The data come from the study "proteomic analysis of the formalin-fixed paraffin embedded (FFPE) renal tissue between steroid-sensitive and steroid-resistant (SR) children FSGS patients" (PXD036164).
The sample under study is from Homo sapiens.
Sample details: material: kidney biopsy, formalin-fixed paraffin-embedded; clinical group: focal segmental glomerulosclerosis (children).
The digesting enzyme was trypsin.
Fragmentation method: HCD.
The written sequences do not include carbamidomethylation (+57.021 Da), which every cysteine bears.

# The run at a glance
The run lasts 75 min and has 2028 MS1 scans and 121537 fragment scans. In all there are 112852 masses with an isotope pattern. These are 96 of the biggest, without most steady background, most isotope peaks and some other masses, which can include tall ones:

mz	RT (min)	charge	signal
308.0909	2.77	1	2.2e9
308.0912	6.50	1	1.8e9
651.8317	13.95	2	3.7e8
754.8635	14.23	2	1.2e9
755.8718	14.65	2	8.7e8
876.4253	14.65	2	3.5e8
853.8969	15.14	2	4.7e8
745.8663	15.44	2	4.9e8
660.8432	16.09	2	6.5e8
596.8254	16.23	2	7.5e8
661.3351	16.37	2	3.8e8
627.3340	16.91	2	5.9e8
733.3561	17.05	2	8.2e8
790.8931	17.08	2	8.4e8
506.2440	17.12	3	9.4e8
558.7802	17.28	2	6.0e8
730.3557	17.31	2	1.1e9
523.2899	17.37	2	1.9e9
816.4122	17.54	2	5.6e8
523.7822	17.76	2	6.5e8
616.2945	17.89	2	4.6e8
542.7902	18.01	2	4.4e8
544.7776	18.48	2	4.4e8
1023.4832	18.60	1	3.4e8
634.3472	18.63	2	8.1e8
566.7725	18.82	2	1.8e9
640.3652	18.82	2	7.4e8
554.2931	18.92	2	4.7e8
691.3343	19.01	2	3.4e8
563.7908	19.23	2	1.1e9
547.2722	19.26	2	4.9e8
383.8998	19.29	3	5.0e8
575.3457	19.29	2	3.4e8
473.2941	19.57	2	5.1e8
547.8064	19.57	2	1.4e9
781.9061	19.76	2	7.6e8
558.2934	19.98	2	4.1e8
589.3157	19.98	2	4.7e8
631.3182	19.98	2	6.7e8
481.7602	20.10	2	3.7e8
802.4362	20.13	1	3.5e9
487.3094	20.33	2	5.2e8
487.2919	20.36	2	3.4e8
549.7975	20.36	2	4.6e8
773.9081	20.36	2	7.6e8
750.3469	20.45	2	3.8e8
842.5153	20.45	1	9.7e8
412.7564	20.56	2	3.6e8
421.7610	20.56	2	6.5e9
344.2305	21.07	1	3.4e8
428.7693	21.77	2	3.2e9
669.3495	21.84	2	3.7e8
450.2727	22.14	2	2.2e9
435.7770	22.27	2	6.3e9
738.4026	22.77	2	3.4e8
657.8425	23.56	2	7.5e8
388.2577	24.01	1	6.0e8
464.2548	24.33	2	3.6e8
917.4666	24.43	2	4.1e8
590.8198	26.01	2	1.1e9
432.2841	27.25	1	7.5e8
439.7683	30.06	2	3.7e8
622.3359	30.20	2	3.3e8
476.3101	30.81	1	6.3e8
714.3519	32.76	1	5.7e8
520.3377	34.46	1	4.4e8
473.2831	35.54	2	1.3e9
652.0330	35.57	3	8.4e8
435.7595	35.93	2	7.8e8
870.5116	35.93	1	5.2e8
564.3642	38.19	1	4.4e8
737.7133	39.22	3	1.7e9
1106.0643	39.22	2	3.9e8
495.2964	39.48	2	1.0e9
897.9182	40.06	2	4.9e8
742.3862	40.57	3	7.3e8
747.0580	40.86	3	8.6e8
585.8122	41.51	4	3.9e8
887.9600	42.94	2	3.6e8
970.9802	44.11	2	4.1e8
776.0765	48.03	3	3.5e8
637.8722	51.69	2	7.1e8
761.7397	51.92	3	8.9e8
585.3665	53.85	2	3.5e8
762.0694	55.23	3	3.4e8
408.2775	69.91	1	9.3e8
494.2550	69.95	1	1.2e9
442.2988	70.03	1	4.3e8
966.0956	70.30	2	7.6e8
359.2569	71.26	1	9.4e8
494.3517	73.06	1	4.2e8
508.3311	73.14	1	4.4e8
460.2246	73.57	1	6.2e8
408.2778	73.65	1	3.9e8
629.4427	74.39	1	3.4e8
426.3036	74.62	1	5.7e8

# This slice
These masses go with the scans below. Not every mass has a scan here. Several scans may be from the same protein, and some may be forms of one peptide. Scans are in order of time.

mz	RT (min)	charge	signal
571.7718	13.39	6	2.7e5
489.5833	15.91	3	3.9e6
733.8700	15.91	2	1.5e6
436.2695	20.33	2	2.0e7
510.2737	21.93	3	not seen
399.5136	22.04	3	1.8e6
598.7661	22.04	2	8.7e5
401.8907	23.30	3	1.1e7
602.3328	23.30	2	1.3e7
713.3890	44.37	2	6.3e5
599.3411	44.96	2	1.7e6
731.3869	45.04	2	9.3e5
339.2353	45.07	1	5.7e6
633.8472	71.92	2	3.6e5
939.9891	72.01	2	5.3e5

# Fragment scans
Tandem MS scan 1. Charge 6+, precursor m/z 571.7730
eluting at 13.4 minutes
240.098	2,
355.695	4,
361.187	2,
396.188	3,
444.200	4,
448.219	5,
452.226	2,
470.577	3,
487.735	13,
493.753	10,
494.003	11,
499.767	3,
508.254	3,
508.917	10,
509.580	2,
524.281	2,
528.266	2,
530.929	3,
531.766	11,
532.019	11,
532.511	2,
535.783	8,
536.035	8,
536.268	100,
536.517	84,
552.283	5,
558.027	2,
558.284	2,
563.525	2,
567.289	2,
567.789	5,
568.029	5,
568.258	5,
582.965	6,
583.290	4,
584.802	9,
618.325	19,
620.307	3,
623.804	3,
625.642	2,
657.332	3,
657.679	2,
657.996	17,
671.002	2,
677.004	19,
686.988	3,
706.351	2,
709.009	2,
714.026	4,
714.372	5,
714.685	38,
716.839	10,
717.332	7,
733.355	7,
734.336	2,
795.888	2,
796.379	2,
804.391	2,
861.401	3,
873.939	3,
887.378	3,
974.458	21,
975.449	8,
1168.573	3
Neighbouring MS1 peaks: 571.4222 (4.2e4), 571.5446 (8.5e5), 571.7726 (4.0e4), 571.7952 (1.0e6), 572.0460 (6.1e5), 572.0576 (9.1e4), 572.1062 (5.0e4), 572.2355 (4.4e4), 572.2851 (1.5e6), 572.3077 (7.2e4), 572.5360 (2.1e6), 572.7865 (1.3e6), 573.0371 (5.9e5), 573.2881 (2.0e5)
Peak labels: -
ID: unassigned

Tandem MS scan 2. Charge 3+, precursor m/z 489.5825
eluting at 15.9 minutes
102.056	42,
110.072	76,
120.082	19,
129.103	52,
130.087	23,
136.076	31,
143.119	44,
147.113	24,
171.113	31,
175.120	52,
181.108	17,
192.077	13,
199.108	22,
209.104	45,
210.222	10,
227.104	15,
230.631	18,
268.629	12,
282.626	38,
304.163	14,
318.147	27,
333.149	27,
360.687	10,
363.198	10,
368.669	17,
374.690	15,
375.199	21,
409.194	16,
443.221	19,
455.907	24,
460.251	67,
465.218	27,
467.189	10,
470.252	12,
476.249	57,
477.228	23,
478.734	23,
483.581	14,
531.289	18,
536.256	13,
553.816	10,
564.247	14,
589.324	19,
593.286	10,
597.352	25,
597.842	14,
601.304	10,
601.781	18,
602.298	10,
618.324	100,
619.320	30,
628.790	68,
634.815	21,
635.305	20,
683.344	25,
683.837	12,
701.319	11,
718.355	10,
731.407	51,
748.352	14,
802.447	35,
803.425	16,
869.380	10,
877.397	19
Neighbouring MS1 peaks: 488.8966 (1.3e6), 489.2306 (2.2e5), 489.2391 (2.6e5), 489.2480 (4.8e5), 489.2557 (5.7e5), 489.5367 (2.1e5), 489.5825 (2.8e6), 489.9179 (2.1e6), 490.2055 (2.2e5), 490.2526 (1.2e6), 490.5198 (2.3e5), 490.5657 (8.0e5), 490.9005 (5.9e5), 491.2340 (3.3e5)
Peak labels:
- 102.056: immonium E
- 110.072: immonium H
- 171.113: a2
- 175.120: y1
- 199.108: b2
- 230.631: y4^2
- 333.149: b6^2
- 363.198: y3
- 368.669: b7^2
- 443.221: y4-NH3
- 460.251: y4
- 467.189: int EEAH
- 470.252: y9^2
- 483.581: prec-H2O^3
- 531.289: y5
- 564.247: int PEEAH
- 601.304: y6-NH3
- 618.324: y6
- 634.815: y12^2
- 683.344: y13^2
- 731.407: y7
- 802.447: y8
ID: TPEEAHALSAPTSR
Assignment confidence: confident, 99%
Other possibilities: none close
Protein: Multidrug and toxin extrusion protein 2 (SLC47A2, Q86VL8)

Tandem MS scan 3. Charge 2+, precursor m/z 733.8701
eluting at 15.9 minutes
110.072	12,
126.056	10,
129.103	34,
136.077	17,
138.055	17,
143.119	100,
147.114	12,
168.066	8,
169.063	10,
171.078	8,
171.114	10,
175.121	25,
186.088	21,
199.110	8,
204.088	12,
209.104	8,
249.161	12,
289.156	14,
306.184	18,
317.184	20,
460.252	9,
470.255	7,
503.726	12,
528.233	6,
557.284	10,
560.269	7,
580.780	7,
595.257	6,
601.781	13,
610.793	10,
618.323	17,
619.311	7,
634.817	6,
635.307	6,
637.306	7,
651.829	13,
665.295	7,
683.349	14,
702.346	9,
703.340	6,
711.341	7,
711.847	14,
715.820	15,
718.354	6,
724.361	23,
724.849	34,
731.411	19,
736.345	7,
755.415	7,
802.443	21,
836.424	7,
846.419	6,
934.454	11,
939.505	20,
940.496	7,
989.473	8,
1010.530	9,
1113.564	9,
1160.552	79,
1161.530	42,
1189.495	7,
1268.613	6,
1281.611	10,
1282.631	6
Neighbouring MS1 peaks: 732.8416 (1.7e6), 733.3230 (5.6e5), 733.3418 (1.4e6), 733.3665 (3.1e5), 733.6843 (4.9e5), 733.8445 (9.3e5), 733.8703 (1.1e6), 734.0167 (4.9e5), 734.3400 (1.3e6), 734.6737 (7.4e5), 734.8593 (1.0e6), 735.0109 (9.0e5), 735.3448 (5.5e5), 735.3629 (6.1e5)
The same neutral mass as scan 2, in a different charge state and at about the same time. The peaks in common include that scan's y1, y4, y6, y7, y8, y9^2, y12^2 and y13^2.
Peak labels:
- 110.072: immonium H
- 171.114: a2
- 175.121: y1
- 199.110: b2
- 460.252: y4
- 470.255: y9^2
- 528.233: b5
- 618.323: y6
- 634.817: y12^2
- 665.295: b6
- 683.349: y13^2
- 724.849: prec-H2O^2
- 731.411: y7
- 802.443: y8
- 939.505: y9
- 989.473: b10-H2O
- 1010.530: y10
- 1268.613: y12
ID: TPEEAHALSAPTSR
Assignment confidence: confident, 99%
Other possibilities: none close
Protein: Multidrug and toxin extrusion protein 2 (SLC47A2, Q86VL8)

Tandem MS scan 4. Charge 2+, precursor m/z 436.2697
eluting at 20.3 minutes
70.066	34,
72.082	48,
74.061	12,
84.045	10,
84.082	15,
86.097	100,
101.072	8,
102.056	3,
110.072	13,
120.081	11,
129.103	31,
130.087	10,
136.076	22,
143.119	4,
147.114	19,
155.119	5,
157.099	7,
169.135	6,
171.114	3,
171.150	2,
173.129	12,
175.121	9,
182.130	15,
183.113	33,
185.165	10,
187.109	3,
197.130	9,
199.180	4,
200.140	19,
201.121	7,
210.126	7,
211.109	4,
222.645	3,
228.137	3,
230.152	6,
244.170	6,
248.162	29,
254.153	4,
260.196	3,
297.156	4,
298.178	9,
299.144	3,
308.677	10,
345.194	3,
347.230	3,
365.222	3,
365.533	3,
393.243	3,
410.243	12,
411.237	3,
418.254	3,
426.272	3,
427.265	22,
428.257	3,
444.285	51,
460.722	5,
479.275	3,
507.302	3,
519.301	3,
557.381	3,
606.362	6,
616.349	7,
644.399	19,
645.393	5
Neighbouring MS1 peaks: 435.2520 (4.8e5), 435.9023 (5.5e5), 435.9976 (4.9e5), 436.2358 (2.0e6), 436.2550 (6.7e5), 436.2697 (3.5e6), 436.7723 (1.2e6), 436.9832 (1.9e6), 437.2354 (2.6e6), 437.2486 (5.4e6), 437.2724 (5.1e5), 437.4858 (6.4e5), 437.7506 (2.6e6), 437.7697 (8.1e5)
Peak labels:
- 70.066: immonium P
- 72.082: immonium V
- 74.061: immonium T
- 84.045: immonium Q-NH3
- 84.082: immonium K-NH3
- 86.097: immonium L/I
- 101.072: a1
- 129.103: y1-H2O
- 130.087: y1-NH3
- 147.114: y1
- 169.135: int PV-CO
- 187.109: int VS
- 197.130: int PV
- 200.140: a2
- 210.126: b2-H2O
- 211.109: b2-NH3
- 222.645: y4^2
- 228.137: b2
- 230.152: y2-H2O
- 248.162: y2
- 297.156: b3-H2O
- 298.178: int SLP
- 347.230: y3
- 410.243: b4-H2O
- 426.272: y4-H2O
- 427.265: prec-H2O^2
- 428.257: b4
- 444.285: y4
- 507.302: b5-H2O
- 606.362: b6-H2O
- 644.399: y6
ID: QVSLPVTK
Assignment confidence: confident, 99%
Other possibilities: none close
Protein: Disabled homolog 2 (DAB2, P98082)

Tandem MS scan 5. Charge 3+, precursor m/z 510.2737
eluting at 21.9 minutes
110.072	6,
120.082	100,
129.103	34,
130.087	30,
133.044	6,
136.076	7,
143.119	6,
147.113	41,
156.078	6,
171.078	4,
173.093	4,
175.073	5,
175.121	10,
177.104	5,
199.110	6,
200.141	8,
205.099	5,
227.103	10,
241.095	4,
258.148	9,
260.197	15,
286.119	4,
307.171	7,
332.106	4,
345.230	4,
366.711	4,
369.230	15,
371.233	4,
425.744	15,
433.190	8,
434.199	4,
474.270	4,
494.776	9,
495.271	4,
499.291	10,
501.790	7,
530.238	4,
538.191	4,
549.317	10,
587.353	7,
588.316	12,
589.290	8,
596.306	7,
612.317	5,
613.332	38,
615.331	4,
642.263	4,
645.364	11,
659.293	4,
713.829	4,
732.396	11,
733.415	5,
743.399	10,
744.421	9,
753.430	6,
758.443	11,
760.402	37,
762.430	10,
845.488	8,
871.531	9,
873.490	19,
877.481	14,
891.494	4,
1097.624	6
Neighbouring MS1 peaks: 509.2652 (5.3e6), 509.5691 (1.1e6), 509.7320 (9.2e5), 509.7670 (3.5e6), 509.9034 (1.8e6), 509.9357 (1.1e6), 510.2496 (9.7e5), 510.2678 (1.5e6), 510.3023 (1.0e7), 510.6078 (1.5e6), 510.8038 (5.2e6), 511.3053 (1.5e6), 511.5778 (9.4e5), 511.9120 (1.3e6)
Peak labels:
- 120.082: immonium F
- 129.103: y1-H2O
- 130.087: y1-NH3
- 147.113: y1
- 258.148: b2
- 307.171: b5^2
- 371.233: b3
- 499.291: b4
- 596.306: b5-NH3
- 613.332: b5
- 760.402: b6
- 873.490: b7
ID: KELQNFLSM(ox)FQK
Assignment confidence: fairly confident, 90%
Other possibilities: none close
Protein: WASH complex subunit 5 (WASHC5, Q12768)

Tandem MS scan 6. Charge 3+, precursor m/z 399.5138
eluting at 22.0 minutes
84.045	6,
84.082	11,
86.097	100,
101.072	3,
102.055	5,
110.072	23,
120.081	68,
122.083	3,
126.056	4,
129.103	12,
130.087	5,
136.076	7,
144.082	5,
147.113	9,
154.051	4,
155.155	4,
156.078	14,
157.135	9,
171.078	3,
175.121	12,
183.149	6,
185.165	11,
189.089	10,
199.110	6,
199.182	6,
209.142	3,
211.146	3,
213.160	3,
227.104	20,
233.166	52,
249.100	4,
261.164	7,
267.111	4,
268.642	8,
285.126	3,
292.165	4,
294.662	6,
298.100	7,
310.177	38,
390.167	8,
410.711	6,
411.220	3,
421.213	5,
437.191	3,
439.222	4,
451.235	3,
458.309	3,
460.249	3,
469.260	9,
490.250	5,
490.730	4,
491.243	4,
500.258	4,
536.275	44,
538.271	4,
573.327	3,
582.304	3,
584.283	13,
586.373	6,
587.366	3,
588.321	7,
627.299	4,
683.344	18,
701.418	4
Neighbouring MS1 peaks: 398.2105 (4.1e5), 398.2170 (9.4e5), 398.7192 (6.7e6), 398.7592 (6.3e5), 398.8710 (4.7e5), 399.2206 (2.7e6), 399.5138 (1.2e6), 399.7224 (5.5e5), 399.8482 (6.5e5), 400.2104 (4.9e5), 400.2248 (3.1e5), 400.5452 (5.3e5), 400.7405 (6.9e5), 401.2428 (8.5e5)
Peak labels:
- 84.045: immonium E-H2O
- 102.055: immonium E
- 110.072: immonium H
- 120.081: immonium F
- 175.121: y1
- 189.089: a2
- 410.711: y6^2
- 469.260: y3
- 490.730: y7^2
- 584.283: y4
- 683.344: y5
ID: SECHVDFFR
Assignment confidence: confident, 99%
Other possibilities: none close
Protein: Multidrug and toxin extrusion protein 2 (SLC47A2, Q86VL8)

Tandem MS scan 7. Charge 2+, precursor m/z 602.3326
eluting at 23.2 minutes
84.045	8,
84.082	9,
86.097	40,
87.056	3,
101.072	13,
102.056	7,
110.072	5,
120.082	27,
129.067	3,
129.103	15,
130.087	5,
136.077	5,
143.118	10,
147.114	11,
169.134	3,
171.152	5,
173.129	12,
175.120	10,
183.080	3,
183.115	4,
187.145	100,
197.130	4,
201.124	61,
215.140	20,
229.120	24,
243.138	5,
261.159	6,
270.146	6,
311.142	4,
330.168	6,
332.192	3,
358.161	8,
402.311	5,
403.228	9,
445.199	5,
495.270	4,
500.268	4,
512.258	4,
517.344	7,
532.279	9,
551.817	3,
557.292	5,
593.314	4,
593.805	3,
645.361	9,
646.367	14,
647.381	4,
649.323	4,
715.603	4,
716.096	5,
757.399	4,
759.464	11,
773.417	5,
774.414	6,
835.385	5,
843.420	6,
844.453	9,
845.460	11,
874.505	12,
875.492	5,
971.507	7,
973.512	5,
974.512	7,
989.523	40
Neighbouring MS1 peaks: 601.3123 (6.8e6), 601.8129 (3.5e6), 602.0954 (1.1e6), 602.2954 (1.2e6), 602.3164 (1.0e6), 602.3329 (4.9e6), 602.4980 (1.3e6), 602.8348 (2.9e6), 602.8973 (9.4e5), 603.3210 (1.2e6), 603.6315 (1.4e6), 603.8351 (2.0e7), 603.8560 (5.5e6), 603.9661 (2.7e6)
Peak labels:
- 84.045: immonium E-H2O
- 84.082: immonium K-NH3
- 86.097: immonium L/I
- 102.056: immonium E
- 129.103: y1-H2O
- 130.087: y1-NH3
- 147.114: y1
- 201.124: a2
- 229.120: b2
- 330.168: int LSE
- 445.199: b4
- 517.344: y4
- 593.314: prec-H2O^2
- 593.805: prec-NH3^2
- 646.367: y5
- 759.464: y6
ID: DLSELEEKLK
Assignment confidence: fairly confident, 95%
Other possibilities: none close
Protein: Leucine carboxyl methyltransferase 1 (LCMT1, Q9UIC8)
Likely co-fragmented peptide: DLEAQIEAANK (2+), giving y2 261.159, b3 358.161, y5 532.279, y6 645.361, y7 773.417, y8 844.453

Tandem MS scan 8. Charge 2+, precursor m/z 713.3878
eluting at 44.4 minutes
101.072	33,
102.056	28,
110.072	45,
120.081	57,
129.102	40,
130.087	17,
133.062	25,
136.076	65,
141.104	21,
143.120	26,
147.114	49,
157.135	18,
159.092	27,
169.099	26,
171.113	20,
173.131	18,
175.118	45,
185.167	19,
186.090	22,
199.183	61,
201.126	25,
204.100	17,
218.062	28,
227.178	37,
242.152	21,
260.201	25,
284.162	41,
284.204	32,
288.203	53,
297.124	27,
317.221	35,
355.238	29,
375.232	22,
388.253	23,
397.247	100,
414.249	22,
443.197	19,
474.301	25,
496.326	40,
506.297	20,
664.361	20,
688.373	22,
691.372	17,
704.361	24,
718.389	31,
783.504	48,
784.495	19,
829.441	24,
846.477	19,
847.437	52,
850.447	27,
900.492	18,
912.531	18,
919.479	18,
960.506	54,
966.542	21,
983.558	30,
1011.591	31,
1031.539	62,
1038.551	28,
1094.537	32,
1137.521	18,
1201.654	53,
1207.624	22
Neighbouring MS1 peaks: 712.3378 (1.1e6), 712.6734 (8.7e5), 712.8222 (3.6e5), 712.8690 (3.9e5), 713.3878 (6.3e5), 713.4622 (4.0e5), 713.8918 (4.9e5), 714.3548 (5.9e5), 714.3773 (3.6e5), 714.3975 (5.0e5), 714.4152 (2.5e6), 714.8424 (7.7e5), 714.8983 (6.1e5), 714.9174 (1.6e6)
Peak labels:
- 101.072: immonium Q
- 102.056: a1
- 129.102: y1-H2O
- 130.087: y1-NH3
- 147.114: y1
- 260.201: y2
- 297.124: b3-H2O
- 375.232: y3
- 443.197: b4
- 474.301: y4
- 783.504: y7
- 912.531: y8
- 966.542: y9-NH3
- 983.558: y9
ID: (fo)-TGQQAEPLVVDLK
Assignment confidence: leaning, 75%
Other possibilities: none of these [doubtful, 25%]
Protein: Disabled homolog 2 (DAB2, P98082), if the peptide is right

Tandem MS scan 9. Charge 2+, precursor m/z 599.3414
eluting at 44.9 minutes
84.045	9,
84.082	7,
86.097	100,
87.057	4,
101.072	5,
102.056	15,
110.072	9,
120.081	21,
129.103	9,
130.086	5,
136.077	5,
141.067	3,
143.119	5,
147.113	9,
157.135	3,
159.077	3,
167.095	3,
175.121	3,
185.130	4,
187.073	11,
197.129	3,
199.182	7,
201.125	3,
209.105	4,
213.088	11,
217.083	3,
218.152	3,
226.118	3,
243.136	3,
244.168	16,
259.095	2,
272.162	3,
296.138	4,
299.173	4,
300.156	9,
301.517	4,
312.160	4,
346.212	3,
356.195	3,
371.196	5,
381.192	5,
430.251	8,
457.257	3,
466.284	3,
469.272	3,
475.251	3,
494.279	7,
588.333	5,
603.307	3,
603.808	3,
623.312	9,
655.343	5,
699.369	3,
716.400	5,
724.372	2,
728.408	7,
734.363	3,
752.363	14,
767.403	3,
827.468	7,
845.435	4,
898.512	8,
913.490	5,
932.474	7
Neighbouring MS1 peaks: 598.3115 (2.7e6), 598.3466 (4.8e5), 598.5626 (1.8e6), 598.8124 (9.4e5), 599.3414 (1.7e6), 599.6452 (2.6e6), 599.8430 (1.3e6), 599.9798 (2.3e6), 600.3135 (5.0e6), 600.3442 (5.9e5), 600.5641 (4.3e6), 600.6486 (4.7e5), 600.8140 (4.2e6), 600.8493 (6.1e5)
Peak labels:
- 84.045: immonium E-H2O
- 84.082: immonium K-NH3
- 86.097: immonium L/I
- 87.057: immonium N
- 102.056: immonium E
- 129.103: y1-H2O
- 130.086: y1-NH3
- 147.113: y1
- 157.135: int IA-CO
- 159.077: a2
- 185.130: int IA
- 187.073: b2
- 243.136: int EI
- 244.168: y2
- 272.162: a3
- 299.173: y5-NH3^2
- 300.156: b3
- 356.195: y6-NH3^2
- 371.196: b4
- 430.251: y3
- 655.343: b7
- 728.408: y6
- 827.468: y7
- 898.512: y8
ID: GEIAVNALWPK
Assignment confidence: confident, 99%
Other possibilities: none close
Protein: Hydroxysteroid dehydrogenase-like protein 2 (HSDL2, Q6YN16)
Likely co-fragmented peptide: HATALEELSEQLEQAK (3+), giving b2 209.105, y2 218.152, y3 346.212, b4 381.192, y4 475.251, y5 588.333, b6 623.312, y6 716.400, b7 752.363, y7 845.435, y8 932.474

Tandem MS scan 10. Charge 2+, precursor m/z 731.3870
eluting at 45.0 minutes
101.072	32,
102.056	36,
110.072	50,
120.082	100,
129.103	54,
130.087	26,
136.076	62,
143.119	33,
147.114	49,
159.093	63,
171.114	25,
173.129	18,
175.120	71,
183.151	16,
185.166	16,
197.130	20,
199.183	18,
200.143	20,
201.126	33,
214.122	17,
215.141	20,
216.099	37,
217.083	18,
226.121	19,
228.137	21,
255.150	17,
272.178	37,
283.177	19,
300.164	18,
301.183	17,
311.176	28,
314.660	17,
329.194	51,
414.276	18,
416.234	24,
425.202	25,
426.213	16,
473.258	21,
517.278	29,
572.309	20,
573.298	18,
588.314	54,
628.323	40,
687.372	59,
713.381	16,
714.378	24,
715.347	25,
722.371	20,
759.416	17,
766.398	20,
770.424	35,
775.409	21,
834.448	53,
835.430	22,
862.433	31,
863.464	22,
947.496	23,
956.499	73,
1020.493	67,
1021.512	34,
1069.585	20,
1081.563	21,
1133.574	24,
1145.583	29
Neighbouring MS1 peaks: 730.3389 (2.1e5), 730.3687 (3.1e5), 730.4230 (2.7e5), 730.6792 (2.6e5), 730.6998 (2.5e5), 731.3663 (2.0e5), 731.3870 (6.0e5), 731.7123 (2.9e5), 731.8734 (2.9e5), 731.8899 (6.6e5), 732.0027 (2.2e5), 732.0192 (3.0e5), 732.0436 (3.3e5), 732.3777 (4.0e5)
Peak labels:
- 101.072: a2
- 159.093: immonium W
- 175.120: y1
- 216.099: b3
- 311.176: b4-H2O
- 329.194: y3
- 416.234: y4
- 517.278: y5
- 588.314: y6
- 687.372: y7
- 722.371: prec-H2O^2
- 770.424: y8-CH4SO
- 956.499: y9-CH4SO
- 1020.493: y9
- 1069.585: y10-CH4SO
- 1133.574: b11
ID: AGSLLWM(ox)VATSPGR
Assignment confidence: confident, 99%
Other possibilities: none close
Protein: SUN domain-containing protein 2 (SUN2, Q9UH99)

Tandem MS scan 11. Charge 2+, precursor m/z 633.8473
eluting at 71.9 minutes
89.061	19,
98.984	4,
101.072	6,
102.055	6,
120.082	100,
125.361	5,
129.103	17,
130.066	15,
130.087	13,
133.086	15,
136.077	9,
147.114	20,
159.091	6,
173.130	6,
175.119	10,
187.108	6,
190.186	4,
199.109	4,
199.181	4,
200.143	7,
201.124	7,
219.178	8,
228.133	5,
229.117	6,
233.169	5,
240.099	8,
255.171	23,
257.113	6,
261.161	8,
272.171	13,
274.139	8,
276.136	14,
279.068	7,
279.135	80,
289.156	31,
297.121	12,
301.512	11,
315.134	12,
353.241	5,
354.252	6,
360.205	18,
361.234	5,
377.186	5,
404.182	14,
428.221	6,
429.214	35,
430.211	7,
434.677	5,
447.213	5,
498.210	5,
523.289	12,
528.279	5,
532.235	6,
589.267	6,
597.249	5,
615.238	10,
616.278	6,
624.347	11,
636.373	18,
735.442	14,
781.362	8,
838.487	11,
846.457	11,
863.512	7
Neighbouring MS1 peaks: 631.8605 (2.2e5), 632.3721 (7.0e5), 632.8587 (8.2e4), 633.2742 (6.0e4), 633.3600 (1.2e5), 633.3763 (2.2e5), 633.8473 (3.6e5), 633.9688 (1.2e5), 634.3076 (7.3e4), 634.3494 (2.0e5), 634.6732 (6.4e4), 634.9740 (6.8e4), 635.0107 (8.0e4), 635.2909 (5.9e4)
Peak labels:
- 101.072: immonium Q
- 120.082: immonium F
- 129.103: y1-H2O
- 130.087: y1-NH3
- 136.077: immonium Y
- 147.114: y1
- 229.117: a2
- 257.113: b2
- 377.186: int YNV
- 404.182: b3
- 523.289: y4
- 532.235: b4
- 636.373: y5
- 735.442: y6
- 863.512: y7
ID: (fo)-DLFQVIYNVK
Assignment confidence: fairly confident, 85%
Other possibilities: none of these [doubtful, 15%]
Protein: Disabled homolog 2 (DAB2, P98082)

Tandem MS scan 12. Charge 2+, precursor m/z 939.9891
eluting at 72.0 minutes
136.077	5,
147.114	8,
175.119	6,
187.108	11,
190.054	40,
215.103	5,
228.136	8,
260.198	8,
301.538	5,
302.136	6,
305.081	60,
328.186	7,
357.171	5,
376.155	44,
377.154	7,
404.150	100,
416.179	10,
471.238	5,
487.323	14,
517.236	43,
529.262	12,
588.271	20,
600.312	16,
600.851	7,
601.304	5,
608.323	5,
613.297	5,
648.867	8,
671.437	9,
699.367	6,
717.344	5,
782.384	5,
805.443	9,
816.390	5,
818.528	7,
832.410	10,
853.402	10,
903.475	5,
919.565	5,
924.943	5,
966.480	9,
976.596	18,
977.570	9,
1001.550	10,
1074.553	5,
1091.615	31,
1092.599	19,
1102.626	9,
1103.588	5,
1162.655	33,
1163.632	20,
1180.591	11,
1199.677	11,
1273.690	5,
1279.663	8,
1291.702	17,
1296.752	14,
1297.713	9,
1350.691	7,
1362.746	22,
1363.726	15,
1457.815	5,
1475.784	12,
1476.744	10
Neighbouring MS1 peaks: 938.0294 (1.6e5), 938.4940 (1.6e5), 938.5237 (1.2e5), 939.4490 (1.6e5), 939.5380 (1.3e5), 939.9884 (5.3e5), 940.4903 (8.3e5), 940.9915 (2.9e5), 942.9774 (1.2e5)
Peak labels:
- 175.119: y1
- 302.136: b3
- 416.179: b4
- 529.262: b5
- 608.323: y5
- 699.367: b7
- 782.384: y7
- 853.402: y8
- 1180.591: y11
- 1279.663: y12
- 1350.691: y13
ID: (fo)-TTANLAVDVIASSFGQTR
Assignment confidence: tentative, 40%
Other possibilities: none of these [tentative, 60%]
Protein: Arginase-2, mitochondrial (ARG2, P78540), if the peptide is right

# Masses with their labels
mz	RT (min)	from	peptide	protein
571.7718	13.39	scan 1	not assigned	-
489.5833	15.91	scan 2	TPEEAHALSAPTSR	SLC47A2
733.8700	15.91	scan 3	TPEEAHALSAPTSR	SLC47A2
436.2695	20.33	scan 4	QVSLPVTK	DAB2
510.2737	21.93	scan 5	KELQNFLSM(ox)FQK	WASHC5
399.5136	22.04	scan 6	SECHVDFFR	SLC47A2
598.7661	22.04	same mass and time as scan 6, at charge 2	SECHVDFFR	SLC47A2
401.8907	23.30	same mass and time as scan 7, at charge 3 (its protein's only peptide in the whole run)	DLSELEEKLK	LCMT1 (rests on one peptide)
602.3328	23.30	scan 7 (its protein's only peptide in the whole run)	DLSELEEKLK	LCMT1 (rests on one peptide)
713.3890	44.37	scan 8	(fo)-TGQQAEPLVVDLK (uncertain)	DAB2, if the peptide is right
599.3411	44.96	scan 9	GEIAVNALWPK	HSDL2
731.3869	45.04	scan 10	AGSLLWM(ox)VATSPGR	SUN2
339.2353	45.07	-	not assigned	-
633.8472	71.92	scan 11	(fo)-DLFQVIYNVK	DAB2
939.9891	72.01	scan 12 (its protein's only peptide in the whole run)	(fo)-TTANLAVDVIASSFGQTR (only a guess)	ARG2, if the peptide is right (rests on one peptide)

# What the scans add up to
- Scans 2, 3 and 6: 2 peptides of Multidrug and toxin extrusion protein 2 (SLC47A2, Q86VL8). These scans cover residues 546-568 of its 602 residues.
- Scans 4 and 11: 2 peptides of Disabled homolog 2 (DAB2, P98082). These scans cover residues 164-173 and 721-728 of its 770 residues. Scan 8 may belong here too.